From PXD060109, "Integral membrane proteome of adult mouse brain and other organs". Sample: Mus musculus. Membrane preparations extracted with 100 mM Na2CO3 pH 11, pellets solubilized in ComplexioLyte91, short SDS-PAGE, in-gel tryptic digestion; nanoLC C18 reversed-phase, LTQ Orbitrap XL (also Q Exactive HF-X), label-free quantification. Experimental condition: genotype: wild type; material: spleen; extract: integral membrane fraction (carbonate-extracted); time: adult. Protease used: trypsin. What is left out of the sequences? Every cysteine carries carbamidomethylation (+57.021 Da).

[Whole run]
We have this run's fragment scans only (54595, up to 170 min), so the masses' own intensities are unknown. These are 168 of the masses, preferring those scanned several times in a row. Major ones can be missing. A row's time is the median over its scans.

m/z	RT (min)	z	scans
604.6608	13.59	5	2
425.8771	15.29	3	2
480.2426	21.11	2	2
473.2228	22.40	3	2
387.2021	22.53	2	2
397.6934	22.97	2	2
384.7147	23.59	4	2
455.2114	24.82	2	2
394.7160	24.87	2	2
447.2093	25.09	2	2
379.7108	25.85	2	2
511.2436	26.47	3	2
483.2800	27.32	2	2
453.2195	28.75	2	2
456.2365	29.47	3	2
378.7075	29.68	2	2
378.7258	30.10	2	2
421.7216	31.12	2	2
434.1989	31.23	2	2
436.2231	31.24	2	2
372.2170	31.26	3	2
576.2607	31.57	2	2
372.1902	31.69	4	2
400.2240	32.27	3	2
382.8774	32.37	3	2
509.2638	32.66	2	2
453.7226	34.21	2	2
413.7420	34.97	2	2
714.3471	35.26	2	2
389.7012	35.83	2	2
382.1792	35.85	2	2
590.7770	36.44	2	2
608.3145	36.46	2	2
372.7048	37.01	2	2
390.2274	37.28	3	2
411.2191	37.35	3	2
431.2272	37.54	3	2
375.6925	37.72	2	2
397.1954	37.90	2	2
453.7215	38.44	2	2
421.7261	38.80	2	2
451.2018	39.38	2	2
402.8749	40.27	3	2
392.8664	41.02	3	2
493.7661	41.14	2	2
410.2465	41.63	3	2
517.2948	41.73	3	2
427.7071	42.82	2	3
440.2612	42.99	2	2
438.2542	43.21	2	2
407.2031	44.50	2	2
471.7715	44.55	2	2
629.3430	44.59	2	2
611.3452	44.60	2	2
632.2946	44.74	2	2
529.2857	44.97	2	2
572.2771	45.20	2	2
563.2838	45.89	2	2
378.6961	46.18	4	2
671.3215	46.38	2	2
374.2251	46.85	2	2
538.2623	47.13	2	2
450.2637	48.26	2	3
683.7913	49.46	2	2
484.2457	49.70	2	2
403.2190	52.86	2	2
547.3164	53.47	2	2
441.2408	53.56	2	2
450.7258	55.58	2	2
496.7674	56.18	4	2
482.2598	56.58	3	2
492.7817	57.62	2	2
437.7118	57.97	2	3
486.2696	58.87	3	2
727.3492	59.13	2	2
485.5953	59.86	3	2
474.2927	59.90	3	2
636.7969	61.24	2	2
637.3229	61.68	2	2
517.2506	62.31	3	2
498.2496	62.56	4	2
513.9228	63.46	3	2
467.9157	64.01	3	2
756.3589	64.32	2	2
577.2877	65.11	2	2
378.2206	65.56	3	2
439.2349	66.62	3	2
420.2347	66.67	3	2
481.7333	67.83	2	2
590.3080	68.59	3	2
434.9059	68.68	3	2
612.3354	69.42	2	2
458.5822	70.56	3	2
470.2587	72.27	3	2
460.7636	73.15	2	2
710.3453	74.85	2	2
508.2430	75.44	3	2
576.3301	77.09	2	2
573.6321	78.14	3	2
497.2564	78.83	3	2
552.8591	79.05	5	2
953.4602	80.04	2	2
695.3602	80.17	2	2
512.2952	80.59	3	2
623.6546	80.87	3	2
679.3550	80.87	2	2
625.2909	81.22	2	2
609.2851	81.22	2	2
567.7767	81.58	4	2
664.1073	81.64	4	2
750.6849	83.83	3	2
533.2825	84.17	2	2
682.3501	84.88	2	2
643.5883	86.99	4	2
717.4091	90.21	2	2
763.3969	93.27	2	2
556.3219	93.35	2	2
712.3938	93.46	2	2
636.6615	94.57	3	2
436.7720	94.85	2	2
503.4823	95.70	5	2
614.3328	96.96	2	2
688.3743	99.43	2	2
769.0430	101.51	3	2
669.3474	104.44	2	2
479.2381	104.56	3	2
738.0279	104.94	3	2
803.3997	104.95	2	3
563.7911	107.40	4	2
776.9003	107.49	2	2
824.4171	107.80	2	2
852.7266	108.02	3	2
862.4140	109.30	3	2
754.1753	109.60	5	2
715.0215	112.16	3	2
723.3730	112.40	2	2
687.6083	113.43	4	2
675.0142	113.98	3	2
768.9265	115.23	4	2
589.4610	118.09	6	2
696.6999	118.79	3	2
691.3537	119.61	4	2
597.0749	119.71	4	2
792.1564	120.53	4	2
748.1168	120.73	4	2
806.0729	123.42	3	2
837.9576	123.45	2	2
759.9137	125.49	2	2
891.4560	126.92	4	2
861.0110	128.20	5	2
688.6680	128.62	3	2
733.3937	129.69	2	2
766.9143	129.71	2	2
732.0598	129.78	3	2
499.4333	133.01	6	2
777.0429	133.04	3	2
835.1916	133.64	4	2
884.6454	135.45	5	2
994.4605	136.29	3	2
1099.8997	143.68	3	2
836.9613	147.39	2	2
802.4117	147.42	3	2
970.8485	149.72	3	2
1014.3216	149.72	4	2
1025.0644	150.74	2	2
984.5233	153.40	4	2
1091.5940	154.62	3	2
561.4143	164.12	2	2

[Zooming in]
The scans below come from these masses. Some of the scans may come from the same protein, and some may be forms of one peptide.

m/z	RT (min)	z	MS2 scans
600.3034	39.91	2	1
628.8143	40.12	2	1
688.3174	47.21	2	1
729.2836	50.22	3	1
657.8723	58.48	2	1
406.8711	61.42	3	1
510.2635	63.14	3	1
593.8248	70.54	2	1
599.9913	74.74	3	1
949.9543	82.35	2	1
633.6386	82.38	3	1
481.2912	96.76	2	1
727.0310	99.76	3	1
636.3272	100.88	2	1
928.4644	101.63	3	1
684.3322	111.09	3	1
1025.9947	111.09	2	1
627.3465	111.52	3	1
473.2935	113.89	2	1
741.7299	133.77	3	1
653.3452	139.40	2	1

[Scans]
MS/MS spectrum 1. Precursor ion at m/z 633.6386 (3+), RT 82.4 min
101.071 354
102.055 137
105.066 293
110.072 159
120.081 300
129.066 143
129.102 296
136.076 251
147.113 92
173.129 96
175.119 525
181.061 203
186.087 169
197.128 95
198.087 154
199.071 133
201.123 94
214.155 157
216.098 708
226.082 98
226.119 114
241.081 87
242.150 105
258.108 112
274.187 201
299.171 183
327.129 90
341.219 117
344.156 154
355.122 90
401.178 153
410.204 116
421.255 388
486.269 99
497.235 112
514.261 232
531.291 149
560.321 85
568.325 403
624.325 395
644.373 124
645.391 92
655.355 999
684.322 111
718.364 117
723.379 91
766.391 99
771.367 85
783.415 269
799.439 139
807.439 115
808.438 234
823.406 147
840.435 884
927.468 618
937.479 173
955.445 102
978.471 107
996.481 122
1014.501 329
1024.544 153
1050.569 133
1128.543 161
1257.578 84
Peptide: SQQGLQENSSGQSFFVR
Confidence in the match: 0.99
Could also be: none
Labelled peaks:
101.07  imm Q
102.06  imm E
120.08  imm F
175.12  y1
186.09  int. QG
198.09  b2-H2O
199.07  b2-NH3
214.16  int. LQ-CO
216.10  b2
242.15  int. LQ
258.11  int. QE
274.19  y2
299.17  int. QGL
327.13  b3-NH3
344.16  b3
401.18  b4
421.26  y3
486.27  a5
497.24  b5-NH3
514.26  b5
568.33  y4
655.36  y5
684.32  y12-H2O++
766.39  y6-NH3
771.37  b7
783.42  y6
823.41  y7-NH3
840.44  y7
927.47  y8
996.48  y9-H2O
1014.50  y9
1128.54  y10
1257.58  y11

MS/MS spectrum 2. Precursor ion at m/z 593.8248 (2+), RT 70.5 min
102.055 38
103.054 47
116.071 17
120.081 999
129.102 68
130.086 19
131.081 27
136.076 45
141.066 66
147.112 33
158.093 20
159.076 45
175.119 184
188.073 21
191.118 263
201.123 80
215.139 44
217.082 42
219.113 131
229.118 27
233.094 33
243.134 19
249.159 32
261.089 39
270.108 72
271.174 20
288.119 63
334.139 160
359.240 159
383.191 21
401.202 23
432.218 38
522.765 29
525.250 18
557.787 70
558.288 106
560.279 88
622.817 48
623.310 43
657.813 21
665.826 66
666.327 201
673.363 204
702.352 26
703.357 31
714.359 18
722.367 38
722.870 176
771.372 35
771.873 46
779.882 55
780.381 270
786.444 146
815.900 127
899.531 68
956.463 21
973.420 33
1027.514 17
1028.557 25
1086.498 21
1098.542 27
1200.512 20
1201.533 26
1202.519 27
Peptide: GTELLLQQER
Confidence in the match: 0.99
Could also be: none
Labelled peaks:
102.06  imm E
131.08  a2
141.07  b2-H2O
158.09  y1-NH3
159.08  b2
175.12  y1
270.11  b3-H2O
288.12  b3
383.19  b4-H2O
401.20  b4
432.22  y3
560.28  y4
673.36  y5
786.44  y6
899.53  y7

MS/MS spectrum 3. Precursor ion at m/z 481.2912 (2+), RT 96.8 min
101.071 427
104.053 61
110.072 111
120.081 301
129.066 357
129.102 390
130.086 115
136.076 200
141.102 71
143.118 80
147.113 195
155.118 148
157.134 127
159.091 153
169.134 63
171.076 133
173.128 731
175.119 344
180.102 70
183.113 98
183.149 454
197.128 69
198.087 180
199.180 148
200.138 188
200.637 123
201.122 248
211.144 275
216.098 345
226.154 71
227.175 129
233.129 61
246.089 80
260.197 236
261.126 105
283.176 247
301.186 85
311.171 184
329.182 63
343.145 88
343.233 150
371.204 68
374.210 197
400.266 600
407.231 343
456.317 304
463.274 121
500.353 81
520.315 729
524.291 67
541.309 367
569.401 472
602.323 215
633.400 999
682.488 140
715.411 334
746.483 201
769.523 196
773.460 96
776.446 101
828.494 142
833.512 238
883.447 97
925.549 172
Peptide: GASLLLM(+15.99)LK
Confidence in the match: 0.99
Could also be: none
Labelled peaks:
101.07  a2
104.05  imm M
129.07  b2
129.10  y1-H2O
130.09  y1-NH3
147.11  y1
198.09  b3-H2O
216.10  b3
260.20  y2
301.19  a4
311.17  b4-H2O
329.18  b4
343.23  y3-CH4SO
374.21  int. LLM(+15.99)
407.23  y3
456.32  y4-CH4SO
520.32  y4
569.40  y5-CH4SO
633.40  y5
682.49  y6-CH4SO
746.48  y6
833.51  y7

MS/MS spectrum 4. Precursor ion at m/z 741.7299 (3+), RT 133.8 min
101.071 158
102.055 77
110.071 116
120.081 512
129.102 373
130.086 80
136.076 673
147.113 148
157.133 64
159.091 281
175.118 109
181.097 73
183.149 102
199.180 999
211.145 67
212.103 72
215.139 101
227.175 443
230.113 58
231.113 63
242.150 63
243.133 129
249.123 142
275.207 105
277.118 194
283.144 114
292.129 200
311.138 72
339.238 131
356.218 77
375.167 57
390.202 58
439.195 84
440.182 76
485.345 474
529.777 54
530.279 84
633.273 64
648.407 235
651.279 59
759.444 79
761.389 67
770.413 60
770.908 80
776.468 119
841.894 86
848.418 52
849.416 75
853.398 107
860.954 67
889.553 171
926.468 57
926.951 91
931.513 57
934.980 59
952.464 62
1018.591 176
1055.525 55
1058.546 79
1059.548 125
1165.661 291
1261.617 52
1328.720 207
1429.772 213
Peptide: LLEFYQTYFEIQYPLKK
Confidence in the match: 0.99
Could also be: none
Labelled peaks:
101.07  imm Q
102.06  imm E
120.08  imm F
129.10  y1-H2O
130.09  y1-NH3
136.08  imm Y
147.11  y1
183.15  int. PL-CO
199.18  a2
211.15  int. PL
212.10  int. QT-H2O
215.14  int. LE-CO
227.18  b2
230.11  int. QT
242.15  int. IQ
243.13  int. LE
249.12  int. EF-CO
275.21  y2
277.12  int. EF
283.14  int. FY-CO
292.13  int. YQ
311.14  int. FY
339.24  int. PLK
356.22  b3
390.20  int. LEF
439.20  int. FYQ
440.18  int. EFY
485.35  y4
648.41  y5
759.44  y6-NH3
770.41  y12-H2O++
770.91  y12-NH3++
776.47  y6
860.95  y13++
889.55  y7
1018.59  y8
1165.66  y9
1328.72  y10
1429.77  y11

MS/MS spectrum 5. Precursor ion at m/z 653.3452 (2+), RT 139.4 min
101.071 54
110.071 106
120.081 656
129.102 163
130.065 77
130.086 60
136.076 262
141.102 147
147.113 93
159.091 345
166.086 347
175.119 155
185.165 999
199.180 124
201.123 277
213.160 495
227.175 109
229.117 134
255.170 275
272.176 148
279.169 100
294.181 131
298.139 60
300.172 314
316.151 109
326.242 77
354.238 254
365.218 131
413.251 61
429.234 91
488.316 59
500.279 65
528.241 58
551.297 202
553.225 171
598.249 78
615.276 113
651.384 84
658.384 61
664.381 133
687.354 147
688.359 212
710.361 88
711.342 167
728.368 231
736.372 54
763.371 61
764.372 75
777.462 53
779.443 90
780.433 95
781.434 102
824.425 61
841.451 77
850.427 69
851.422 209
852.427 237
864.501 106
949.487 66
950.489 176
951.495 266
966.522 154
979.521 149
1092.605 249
Peptide: IWISNGGLADIF
Confidence in the match: 0.99
Could also be: none
Labelled peaks:
120.08  imm F
159.09  imm W
166.09  y1
272.18  a2
279.17  y2
300.17  b2
413.25  b3
500.28  b4
710.36  b7-H2O
711.34  b7-NH3
728.37  b7
824.43  b8-NH3
841.45  b8

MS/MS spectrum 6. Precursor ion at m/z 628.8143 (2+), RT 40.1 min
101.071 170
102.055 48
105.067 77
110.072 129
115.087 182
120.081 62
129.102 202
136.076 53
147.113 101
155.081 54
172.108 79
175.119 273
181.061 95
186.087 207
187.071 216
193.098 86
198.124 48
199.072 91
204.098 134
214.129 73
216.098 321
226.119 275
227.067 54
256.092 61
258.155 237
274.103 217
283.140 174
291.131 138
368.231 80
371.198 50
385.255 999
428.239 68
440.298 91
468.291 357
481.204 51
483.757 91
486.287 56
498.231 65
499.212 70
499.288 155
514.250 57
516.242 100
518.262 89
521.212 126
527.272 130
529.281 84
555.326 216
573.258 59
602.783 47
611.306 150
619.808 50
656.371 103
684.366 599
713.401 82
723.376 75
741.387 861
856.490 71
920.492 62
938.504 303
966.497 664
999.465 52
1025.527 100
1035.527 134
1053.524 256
Peptide: RTPLSEGPQSQG
Confidence in the match: 0.99
Could also be: none
Labelled peaks:
101.07  imm Q
102.06  imm E
155.08  int. GP
186.09  y2-H2O
187.07  y2-NH3
198.12  int. PQ-CO
204.10  y2
216.10  int. QS
226.12  int. PQ
258.16  b2
274.10  y3-NH3
283.14  int. GPQ
291.13  y3
371.20  b7++
440.30  a4
468.29  b4
483.76  b9++
498.23  y5-H2O
499.21  y5-NH3
516.24  y5
518.26  b10-H2O++
527.27  b10++
555.33  b5
573.26  y6
619.81  prec-H2O++
656.37  a6
684.37  b6
723.38  b7-H2O
741.39  b7
938.50  a9
966.50  b9
999.47  y10
1035.53  b10-H2O
1053.52  b10

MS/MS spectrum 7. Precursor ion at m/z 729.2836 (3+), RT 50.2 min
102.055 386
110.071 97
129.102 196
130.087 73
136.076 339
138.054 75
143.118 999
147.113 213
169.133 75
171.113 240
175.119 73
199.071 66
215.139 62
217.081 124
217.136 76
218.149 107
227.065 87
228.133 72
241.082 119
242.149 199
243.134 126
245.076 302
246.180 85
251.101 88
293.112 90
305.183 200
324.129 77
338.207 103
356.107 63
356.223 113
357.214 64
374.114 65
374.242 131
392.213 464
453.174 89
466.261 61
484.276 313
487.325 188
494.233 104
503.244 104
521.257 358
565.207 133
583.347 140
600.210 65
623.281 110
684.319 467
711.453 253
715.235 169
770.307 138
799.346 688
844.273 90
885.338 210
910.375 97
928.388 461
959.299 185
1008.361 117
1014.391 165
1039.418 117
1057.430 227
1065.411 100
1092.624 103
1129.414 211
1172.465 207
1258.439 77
Peptide: GLGEHEM(+15.99)DEDEEDYESSAK
Confidence in the match: 0.99
Could also be: none
Labelled peaks:
102.06  imm E
110.07  imm H
129.10  y1-H2O
130.09  y1-NH3
136.08  imm Y
143.12  a2
147.11  y1
171.11  b2
199.07  int. ES-H2O
217.08  int. ES
218.15  y2
227.07  int. DE-H2O
228.13  b3
245.08  int. DE
293.11  int. YE
305.18  y3
324.13  int. GEH
392.21  y4
453.17  int. GEHE
494.23  b5
503.24  y5-H2O
521.26  y5
565.21  b10++
623.28  b6
684.32  y6
770.31  b7
799.35  y7
885.34  b8
910.38  y8-H2O
928.39  y8
1008.36  y17++
1014.39  b9
1039.42  y9-H2O
1057.43  y9
1065.41  b10-CH4SO
1129.41  b10
1172.47  y10
1258.44  b11

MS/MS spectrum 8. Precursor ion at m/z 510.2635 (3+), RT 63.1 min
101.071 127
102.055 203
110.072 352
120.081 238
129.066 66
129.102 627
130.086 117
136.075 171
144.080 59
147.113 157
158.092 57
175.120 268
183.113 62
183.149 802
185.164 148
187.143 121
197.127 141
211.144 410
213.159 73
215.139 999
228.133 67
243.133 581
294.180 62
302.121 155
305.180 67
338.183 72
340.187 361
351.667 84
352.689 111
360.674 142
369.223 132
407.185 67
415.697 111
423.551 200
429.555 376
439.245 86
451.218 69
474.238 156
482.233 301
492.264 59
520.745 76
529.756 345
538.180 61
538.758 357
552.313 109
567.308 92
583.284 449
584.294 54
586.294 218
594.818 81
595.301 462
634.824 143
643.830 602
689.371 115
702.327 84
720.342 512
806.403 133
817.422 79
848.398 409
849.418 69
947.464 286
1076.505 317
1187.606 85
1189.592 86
Peptide: LEPLEVQHTGSYR
Confidence in the match: 0.99
Could also be: none
Labelled peaks:
101.07  imm Q
102.06  imm E
110.07  imm H
136.08  imm Y
158.09  y1-NH3
175.12  y1
183.15  int. PL-CO
211.14  int. PL
215.14  a2
228.13  int. VQ
243.13  b2
338.18  y2
340.19  b3
351.67  y6-H2O++
360.67  y6++
415.70  y7-H2O++
429.56  y11+++
474.24  y8++
482.23  y4
529.76  y9-H2O++
538.76  y9++
583.28  y5
586.29  y10-H2O++
595.30  y10++
634.82  y11-H2O++
643.83  y11++
702.33  y6-H2O
720.34  y6
848.40  y7
947.46  y8
1076.51  y9
1189.59  y10

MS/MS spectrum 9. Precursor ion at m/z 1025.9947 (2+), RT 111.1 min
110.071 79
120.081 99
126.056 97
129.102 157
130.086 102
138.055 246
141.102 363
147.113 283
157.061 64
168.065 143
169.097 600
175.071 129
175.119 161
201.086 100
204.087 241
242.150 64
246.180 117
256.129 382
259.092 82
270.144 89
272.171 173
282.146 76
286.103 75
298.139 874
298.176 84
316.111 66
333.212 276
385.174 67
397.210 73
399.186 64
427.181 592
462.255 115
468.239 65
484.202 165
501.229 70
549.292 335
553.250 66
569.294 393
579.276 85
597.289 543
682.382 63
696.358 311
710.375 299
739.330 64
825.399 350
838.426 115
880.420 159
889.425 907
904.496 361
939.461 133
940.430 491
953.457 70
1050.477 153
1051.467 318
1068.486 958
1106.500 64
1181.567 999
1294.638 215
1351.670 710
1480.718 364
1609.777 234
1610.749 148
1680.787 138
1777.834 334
Peptide: SSVPAEEGLIQDEFSESVK
Confidence in the match: 0.99
Could also be: none
Labelled peaks:
120.08  imm F
129.10  y1-H2O
130.09  y1-NH3
141.10  int. PA-CO
147.11  y1
157.06  b2-H2O
169.10  int. PA
175.07  b2
201.09  int. AE
242.15  int. IQ
246.18  y2
256.13  b3-H2O
259.09  int. EE
298.14  int. PAE
316.11  int. EEG
333.21  y3
397.21  int. VPAE
427.18  int. PAEE
462.26  y4
484.20  int. PAEEG
549.29  y5
597.29  int. PAEEGL
696.36  y6
739.33  b8-H2O
825.40  y7
880.42  y16-H2O++
889.43  y16++
940.43  y8
1050.48  y9-H2O
1051.47  y9-NH3
1068.49  y9
1181.57  y10
1294.64  y11
1351.67  y12
1480.72  y13
1609.78  y14
1680.79  y15
1777.83  y16

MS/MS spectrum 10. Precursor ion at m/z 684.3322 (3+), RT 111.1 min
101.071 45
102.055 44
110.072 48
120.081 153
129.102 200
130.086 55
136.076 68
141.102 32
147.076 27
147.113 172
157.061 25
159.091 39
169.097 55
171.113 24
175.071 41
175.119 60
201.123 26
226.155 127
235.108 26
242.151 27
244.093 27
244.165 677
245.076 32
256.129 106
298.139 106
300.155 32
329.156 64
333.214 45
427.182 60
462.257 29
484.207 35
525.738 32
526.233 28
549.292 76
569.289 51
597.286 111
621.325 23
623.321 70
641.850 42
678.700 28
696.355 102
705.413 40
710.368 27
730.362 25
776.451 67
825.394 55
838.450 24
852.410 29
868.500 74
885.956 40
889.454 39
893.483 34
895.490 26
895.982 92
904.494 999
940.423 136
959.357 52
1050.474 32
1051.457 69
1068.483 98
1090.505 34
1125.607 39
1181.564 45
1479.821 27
The same neutral mass as scan 9, in a different charge state and at about the same time. Shared peaks include scan 9's y3, y4, y5, y6, y7, y8, y9 and y10.
Peptide: SSVPAEEGLIQDEFSESVK
Confidence in the match: 0.99
Could also be: none
Labelled peaks:
101.07  imm Q
102.06  imm E
120.08  imm F
129.10  y1-H2O
130.09  y1-NH3
147.08  a2
147.11  y1
157.06  b2-H2O
175.07  b2
256.13  b3-H2O
298.14  int. PAE
300.16  int. EGL
333.21  y3
427.18  int. PAEE
462.26  y4
525.74  y9-H2O++
526.23  y9-NH3++
549.29  y5
597.29  int. PAEEGL
696.36  y6
825.39  y7
852.41  b9-H2O
940.42  y8
1050.47  y9-H2O
1051.46  y9-NH3
1068.48  y9
1181.56  y10

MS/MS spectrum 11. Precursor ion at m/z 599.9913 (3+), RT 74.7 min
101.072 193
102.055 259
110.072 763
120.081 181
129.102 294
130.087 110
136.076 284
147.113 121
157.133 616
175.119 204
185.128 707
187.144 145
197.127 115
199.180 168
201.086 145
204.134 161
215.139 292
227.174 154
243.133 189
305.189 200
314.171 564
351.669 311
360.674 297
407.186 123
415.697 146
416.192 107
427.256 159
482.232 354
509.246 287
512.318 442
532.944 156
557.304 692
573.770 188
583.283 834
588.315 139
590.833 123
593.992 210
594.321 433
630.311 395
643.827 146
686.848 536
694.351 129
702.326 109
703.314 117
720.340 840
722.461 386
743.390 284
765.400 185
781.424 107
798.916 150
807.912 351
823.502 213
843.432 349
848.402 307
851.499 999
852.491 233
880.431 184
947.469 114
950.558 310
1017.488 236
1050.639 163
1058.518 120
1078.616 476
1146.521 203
Against scan 8, the neutral mass is about 269.18 Da heavier. The peaks in common include that scan's y1, y4, y5, y6, y6++, y7, y8 and y11++. Moved by the same mass: that scan's b2 to 512.32 (b4 here).
Peptide: LRLEPLEVQHTGSYR
Confidence in the match: 0.99
Could also be: none
Labelled peaks:
101.07  imm Q
102.06  imm E
110.07  imm H
136.08  imm Y
175.12  y1
215.14  int. LE-CO
243.13  int. LE
305.19  b5++
351.67  y6-H2O++
360.67  y6++
415.70  y7-H2O++
416.19  y7-NH3++
482.23  y4
512.32  b4
583.28  y5
593.99  prec-H2O+++
594.32  prec-NH3+++
643.83  y11++
702.33  y6-H2O
703.31  y6-NH3
720.34  y6
722.46  b6
823.50  a7
848.40  y7
851.50  b7
947.47  y8
950.56  b8
1078.62  b9
Likely also present: LAELLLEHDAHPNAAGK [z=3] - y1 147.11, b2 185.13, y2 204.13, b3 314.17, b4 427.26, y6 557.30, y8 765.40, y9 880.43, y10 1017.49, y11 1146.52

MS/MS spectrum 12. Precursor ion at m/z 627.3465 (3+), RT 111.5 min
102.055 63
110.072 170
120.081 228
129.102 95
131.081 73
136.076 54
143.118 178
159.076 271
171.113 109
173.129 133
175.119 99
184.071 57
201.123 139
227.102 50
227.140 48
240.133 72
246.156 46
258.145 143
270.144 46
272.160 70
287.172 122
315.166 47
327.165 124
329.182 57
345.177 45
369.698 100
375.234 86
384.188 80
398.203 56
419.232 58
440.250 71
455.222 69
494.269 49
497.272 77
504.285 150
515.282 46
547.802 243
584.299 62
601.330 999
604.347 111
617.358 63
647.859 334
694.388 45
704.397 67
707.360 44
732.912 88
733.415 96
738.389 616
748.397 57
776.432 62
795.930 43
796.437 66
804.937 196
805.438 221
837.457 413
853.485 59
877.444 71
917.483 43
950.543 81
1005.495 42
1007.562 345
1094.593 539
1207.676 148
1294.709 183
Peptide: TGIGSGLSLSGIVHPELSR
Confidence in the match: 0.99
Could also be: none
Labelled peaks:
102.06  imm E
110.07  imm H
131.08  a2
143.12  int. GI-CO
159.08  b2
171.11  int. GI
173.13  int. LS-CO
175.12  y1
201.12  int. LS
227.10  int. PE
240.13  int. IGS-H2O
258.15  int. IGS
272.16  b3
315.17  int. GIGS
329.18  b4
345.18  int. SGLS
369.70  y6++
375.23  y3
398.20  b5-H2O
419.23  y7++
455.22  b6-H2O
547.80  y10++
584.30  y5-NH3
601.33  y5
604.35  y11++
647.86  y12++
704.40  y13++
732.91  y14++
733.42  y14++ isotope
738.39  y6
776.43  y15++
795.93  y16-H2O++
796.44  y16-H2O++ isotope
804.94  y16++
805.44  y16++ isotope
837.46  y7
950.54  y8
1007.56  y9
1094.59  y10
1207.68  y11
1294.71  y12

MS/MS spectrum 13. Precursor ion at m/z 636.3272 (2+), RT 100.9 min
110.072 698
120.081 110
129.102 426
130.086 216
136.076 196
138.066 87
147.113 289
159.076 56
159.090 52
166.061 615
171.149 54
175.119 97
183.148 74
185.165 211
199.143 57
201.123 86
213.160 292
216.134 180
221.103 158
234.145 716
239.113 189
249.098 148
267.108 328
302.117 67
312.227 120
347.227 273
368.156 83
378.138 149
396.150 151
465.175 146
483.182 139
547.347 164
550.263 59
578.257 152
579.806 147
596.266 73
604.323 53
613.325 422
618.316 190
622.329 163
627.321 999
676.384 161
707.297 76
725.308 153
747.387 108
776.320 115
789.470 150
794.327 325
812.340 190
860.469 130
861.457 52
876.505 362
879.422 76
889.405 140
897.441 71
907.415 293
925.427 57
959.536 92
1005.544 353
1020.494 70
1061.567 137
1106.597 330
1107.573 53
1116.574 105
Peptide: THEDLLSESIK
Confidence in the match: 0.75
Could also be: THEDLLSEISK 0.20
The peaks leave doubt about the order of one residue pair.
Labelled peaks, assuming the first:
110.07  imm H
129.10  y1-H2O
130.09  y1-NH3
147.11  y1
221.10  b2-H2O
239.11  b2
347.23  y3
368.16  b3
465.18  b4-H2O
483.18  b4
578.26  b5-H2O
596.27  b5
627.32  prec-H2O++
676.38  y6
789.47  y7
907.42  b8-H2O
925.43  b8
Likely also present: VLVVLASEELAK [z=2] - b2 213.16, b3 312.23, y7 747.39, y8 860.47, y9 959.54

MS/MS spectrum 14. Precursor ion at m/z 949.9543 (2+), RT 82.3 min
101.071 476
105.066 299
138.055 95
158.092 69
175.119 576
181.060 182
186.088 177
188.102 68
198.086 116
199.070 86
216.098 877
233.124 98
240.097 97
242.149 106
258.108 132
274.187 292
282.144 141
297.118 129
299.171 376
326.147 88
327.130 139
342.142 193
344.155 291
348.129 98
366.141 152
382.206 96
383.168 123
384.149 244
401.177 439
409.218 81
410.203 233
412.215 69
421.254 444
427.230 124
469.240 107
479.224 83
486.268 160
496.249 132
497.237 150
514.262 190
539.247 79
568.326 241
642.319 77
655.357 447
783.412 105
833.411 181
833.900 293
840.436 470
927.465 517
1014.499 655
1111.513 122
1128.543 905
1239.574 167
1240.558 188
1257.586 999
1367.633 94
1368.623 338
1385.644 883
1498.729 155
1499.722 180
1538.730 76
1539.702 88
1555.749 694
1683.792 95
Same neutral mass as scan 1, at another charge and at about the same time. Recurring here: scan 1's y4, y5, y6, y7, y8, y9, y10 and y11.
Peptide: SQQGLQENSSGQSFFVR
Confidence in the match: 0.99
Could also be: none
Labelled peaks:
101.07  imm Q
158.09  y1-NH3
175.12  y1
186.09  int. QG
188.10  a2
198.09  b2-H2O
199.07  b2-NH3
216.10  b2
240.10  int. QE-H2O
242.15  int. LQ
258.11  int. QE
274.19  y2
299.17  int. QGL
326.15  b3-H2O
327.13  b3-NH3
344.16  b3
383.17  b4-H2O
384.15  b4-NH3
401.18  b4
421.25  y3
427.23  int. QQGL
486.27  a5
496.25  b5-H2O
497.24  b5-NH3
514.26  b5
568.33  y4
642.32  b6
655.36  y5
783.41  y6
833.90  y15-NH3++
840.44  y7
927.47  y8
1014.50  y9
1111.51  y10-NH3
1128.54  y10
1239.57  y11-H2O
1240.56  y11-NH3
1257.59  y11
1367.63  y12-H2O
1368.62  y12-NH3
1385.64  y12
1498.73  y13
1499.72  y13 isotope
1538.73  y14-NH3
1555.75  y14

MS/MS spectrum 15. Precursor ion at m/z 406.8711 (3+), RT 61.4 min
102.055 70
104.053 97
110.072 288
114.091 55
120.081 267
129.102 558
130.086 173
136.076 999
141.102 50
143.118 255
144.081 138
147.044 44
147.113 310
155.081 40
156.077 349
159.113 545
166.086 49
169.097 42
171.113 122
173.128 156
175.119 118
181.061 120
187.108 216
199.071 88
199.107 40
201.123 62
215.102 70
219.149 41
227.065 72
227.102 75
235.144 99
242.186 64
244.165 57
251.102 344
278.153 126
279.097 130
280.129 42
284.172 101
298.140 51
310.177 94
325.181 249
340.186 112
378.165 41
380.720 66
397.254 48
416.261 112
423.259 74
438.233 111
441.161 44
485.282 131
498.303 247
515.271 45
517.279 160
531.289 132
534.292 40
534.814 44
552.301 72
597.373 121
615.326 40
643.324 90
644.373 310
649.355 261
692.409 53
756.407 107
Peptide: EDVDYVTLKH
Confidence in the match: 0.99
Could also be: none
Labelled peaks:
102.06  a1
110.07  imm H
136.08  imm Y
156.08  y1
227.07  b2-H2O
284.17  y2
378.17  int. VDY
380.72  y6++
397.25  y3
438.23  y7++
441.16  b4-H2O
498.30  y4
597.37  y5

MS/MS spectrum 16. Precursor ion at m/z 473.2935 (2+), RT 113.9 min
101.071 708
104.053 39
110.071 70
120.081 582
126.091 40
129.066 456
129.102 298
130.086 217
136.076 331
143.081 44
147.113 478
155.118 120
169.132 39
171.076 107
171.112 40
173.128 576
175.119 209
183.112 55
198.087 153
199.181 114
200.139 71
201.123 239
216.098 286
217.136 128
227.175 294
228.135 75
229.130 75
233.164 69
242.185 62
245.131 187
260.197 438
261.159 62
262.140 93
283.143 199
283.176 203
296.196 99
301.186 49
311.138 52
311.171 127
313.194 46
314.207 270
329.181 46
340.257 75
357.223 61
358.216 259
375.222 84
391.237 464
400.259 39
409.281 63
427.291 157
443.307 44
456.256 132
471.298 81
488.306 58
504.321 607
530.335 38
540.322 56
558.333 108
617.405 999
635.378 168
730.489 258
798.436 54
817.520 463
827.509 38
Compared with scan 3, the neutral mass is about 16.00 Da lighter. Shared peaks include scan 3's b2, b3, b4, y1 and y2. Shifted by that mass: that scan's y3 to 391.24, y4 to 504.32, y5 to 617.41, y6 to 730.49, y7 to 817.52.
Peptide: GASLLLMLK
Confidence in the match: 0.99
Could also be: none
Labelled peaks:
101.07  a2
104.05  imm M
129.07  b2
129.10  y1-H2O
130.09  y1-NH3
147.11  y1
173.13  int. SL-CO
183.11  int. SL-H2O
198.09  b3-H2O
199.18  int. LL-CO
201.12  int. SL
216.10  b3
217.14  int. LM-CO
227.18  int. LL
242.19  y2-H2O
245.13  int. LM
260.20  y2
296.20  int. SLL-H2O
301.19  a4
311.17  b4-H2O
314.21  int. SLL
329.18  b4
340.26  int. LLL
358.22  int. LLM
391.24  y3
400.26  y7-H2O++
427.29  int. SLLL
471.30  int. LLLM
504.32  y4
617.41  y5
730.49  y6
817.52  y7
Likely also present: FYFLLDK [z=2] - y2 262.14, b2 311.14, y3 375.22, y4 488.31, y5 635.38, y6 798.44

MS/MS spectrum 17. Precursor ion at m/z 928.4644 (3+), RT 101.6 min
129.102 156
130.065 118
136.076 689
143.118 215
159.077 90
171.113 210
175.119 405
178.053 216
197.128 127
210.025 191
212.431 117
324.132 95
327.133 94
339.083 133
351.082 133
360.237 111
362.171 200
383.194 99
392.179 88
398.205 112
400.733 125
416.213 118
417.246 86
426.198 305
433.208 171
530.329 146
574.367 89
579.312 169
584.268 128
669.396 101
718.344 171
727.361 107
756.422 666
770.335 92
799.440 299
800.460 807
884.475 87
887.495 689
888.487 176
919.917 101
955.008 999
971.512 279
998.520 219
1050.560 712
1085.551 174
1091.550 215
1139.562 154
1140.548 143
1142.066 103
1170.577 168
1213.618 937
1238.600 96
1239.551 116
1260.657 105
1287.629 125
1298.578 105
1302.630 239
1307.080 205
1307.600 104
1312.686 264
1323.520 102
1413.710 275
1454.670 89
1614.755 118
Peptide: GTN(+0.98)GIGTGESPPSTLTVYYSPETIGKR
Confidence in the match: 0.90
Could also be: none
Labelled peaks:
136.08  imm Y
143.12  int. GI-CO
159.08  b2
171.11  int. GI
175.12  y1
327.13  int. YY
360.24  y3
383.19  int. PPST
400.73  y7++
426.20  b5-H2O
574.37  y5
584.27  b7-H2O
770.34  b9-H2O
800.46  y7
887.50  y8
955.01  y17++
998.52  y18++
1050.56  y9
1091.55  y20++
1142.07  y21++
1170.58  y22++
1213.62  y10
1239.55  b14-H2O
1312.69  y11
1413.71  y12
1454.67  b16-NH3

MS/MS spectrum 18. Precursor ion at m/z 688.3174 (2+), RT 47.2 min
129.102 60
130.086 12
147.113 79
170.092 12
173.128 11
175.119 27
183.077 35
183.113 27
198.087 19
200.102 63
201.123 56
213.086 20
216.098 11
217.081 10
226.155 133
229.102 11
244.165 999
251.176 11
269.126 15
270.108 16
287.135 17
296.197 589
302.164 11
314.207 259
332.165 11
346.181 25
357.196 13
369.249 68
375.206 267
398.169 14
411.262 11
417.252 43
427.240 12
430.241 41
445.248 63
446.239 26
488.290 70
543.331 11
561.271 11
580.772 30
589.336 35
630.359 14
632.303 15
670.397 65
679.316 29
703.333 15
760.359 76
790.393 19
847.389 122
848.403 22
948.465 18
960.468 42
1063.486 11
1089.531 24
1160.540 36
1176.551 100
Peptide: QSPDGTCSLPSAR
Confidence in the match: 0.90
Could also be: none
Labelled peaks:
175.12  y1
198.09  b2-H2O
216.10  b2
430.24  y4
543.33  y5
580.77  y11++
630.36  y6
679.32  prec-H2O++
790.39  y7
948.47  y9
1063.49  y10
1160.54  y11

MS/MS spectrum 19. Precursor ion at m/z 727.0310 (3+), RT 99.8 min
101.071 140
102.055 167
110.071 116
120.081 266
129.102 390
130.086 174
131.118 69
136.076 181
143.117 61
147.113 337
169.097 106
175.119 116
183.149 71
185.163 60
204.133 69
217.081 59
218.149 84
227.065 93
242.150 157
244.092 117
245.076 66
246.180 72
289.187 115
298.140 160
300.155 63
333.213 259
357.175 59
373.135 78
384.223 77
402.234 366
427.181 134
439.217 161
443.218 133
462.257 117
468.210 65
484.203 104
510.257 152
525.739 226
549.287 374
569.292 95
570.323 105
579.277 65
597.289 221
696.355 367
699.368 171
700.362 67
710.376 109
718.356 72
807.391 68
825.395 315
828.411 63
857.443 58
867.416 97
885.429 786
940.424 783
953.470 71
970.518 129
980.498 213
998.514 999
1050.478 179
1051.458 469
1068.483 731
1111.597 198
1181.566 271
Against scan 9, this peptide measures about 128.10 Da heavier. Shared peaks include scan 9's y3, y4, y5, y6, y7, y8, y9 and y10.
Peptide: KSSVPAEEGLIQDEFSESVK
Confidence in the match: 0.99
Could also be: none
Labelled peaks:
101.07  imm Q
102.06  imm E
120.08  imm F
129.10  y1-H2O
130.09  y1-NH3
147.11  y1
169.10  int. PA
217.08  int. SE
227.07  int. DE-H2O
242.15  int. IQ
244.09  int. QD
245.08  int. DE
246.18  y2
298.14  int. PAE
300.16  int. EGL
333.21  y3
357.18  int. IQD
373.14  int. QDE
384.22  b4-H2O
402.23  b4
427.18  int. PAEE
443.22  b9++
462.26  y4
484.20  int. PAEEG
525.74  y9-H2O++
549.29  y5
570.32  b6
597.29  int. PAEEGL
696.36  y6
699.37  b7
807.39  y7-H2O
825.40  y7
828.41  b8
867.42  b9-H2O
885.43  b9
940.42  y8
970.52  a10
980.50  b10-H2O
998.51  b10
1050.48  y9-H2O
1051.46  y9-NH3
1068.48  y9
1111.60  b11
1181.57  y10

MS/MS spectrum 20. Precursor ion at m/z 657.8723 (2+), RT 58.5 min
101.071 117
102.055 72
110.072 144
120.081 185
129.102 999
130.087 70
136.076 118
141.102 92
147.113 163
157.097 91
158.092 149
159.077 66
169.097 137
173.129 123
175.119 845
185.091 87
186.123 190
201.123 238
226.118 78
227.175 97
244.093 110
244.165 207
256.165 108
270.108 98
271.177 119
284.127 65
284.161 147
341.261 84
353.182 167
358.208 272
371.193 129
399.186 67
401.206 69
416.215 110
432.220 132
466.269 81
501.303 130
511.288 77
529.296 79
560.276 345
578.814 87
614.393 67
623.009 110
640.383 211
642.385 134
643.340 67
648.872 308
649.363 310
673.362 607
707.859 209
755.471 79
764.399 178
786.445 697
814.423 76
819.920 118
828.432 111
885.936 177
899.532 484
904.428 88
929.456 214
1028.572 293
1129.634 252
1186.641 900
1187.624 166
Against scan 2, this peptide measures about 128.10 Da heavier. Shared peaks include that scan's y1, y3, y4, y5, y6 and y7. Moved by the same mass: scan 2's b3 to 416.22 (b4 here), b4 to 529.30 (b5 here).
Peptide: KGTELLLQQER
Confidence in the match: 0.99
Could also be: none
Labelled peaks:
101.07  imm Q
102.06  imm E
158.09  y1-NH3
159.08  int. GT
169.10  b2-NH3
175.12  y1
186.12  b2
227.18  int. LL
399.19  b4-NH3
401.21  int. GTEL
416.22  b4
432.22  y3
501.30  a5
511.29  b5-H2O
529.30  b5
560.28  y4
642.39  b6
648.87  prec-H2O++
649.36  prec-NH3++
673.36  y5
755.47  b7
786.45  y6
899.53  y7
1028.57  y8
1129.63  y9
1186.64  y10

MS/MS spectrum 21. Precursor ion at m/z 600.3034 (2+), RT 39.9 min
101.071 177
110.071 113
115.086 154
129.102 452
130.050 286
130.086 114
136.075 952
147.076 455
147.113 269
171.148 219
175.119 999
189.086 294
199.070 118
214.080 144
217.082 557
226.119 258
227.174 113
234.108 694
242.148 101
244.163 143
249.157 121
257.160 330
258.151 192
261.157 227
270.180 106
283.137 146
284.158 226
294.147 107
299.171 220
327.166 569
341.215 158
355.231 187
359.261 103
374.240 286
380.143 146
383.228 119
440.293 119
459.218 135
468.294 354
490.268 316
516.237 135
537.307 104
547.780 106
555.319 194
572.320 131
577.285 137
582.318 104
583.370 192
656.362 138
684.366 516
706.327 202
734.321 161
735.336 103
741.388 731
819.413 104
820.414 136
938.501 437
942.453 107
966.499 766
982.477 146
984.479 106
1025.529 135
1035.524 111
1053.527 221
Relative to scan 6, this peptide measures about 57.02 Da lighter. Recurring here: scan 6's b2, b4, b5, b6, b7, b9 and b10. Shifted by that mass: scan 6's y2 to 147.08 (y1 here), y3 to 234.11 (y2 here), y5 to 459.22 (y4 here), y6 to 516.24 (y5 here), y10 to 942.45 (y9 here).
Peptide: RTPLSEGPQSQ
Confidence in the match: 0.99
Could also be: none
Labelled peaks:
101.07  imm Q
130.05  y1-NH3
147.08  y1
217.08  y2-NH3
234.11  y2
258.15  b2
459.22  y4
468.29  b4
516.24  y5
537.31  b5-H2O
555.32  b5
684.37  b6
741.39  b7
938.50  a9
942.45  y9
966.50  b9
1025.53  a10
1035.52  b10-H2O
1053.53  b10

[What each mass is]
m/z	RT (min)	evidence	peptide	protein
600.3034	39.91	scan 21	RTPLSEGPQSQ	Cd22
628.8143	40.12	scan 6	RTPLSEGPQSQG	Cd22
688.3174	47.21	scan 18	QSPDGTCSLPSAR	Lnpep
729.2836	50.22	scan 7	GLGEHEM(+15.99)DEDEEDYESSAK	Lnpep
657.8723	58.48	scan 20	KGTELLLQQER	Lnpep
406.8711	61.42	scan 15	EDVDYVTLKH	Cd22
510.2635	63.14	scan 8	LEPLEVQHTGSYR	Cd22
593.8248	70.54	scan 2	GTELLLQQER	Lnpep
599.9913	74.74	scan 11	LRLEPLEVQHTGSYR	Cd22
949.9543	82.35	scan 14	SQQGLQENSSGQSFFVR	Cd22
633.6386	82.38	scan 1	SQQGLQENSSGQSFFVR	Cd22
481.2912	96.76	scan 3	GASLLLM(+15.99)LK	Lnpep
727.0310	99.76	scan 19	KSSVPAEEGLIQDEFSESVK	Lnpep
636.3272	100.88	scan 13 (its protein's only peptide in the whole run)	THEDLLSESIK (uncertain)	Nuggc, if the peptide is right (rests on one peptide)
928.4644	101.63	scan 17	GTN(+0.98)GIGTGESPPSTLTVYYSPETIGKR	Cd22
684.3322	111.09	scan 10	SSVPAEEGLIQDEFSESVK	Lnpep
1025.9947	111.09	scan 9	SSVPAEEGLIQDEFSESVK	Lnpep
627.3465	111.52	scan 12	TGIGSGLSLSGIVHPELSR	Acadvl
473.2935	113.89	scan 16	GASLLLMLK	Lnpep
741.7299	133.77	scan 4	LLEFYQTYFEIQYPLKK	Lnpep
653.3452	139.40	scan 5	IWISNGGLADIF	Acadvl

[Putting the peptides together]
- Scans 1, 6, 8, 11, 14, 15, 17 and 21: 7 peptides of B-cell receptor CD22 (Cd22, P35329). These scans cover residues 665-679, 682-708, 738-754, 760-771 and 859-868 of its 868 residues.
- Scans 2, 3, 4, 7, 9, 10, 16, 18, 19 and 20: 8 peptides of Leucyl-cystinyl aminopeptidase (Lnpep, Q8C129). These scans cover residues 57-75, 97-109, 334-353, 400-416, 552-560 and 624-634 of its 1025 residues.
- Scans 5 and 12: 2 peptides of Very long-chain specific acyl-CoA dehydrogenase, mitochondrial (Acadvl, P50544). These scans cover residues 249-260 and 514-532 of its 656 residues.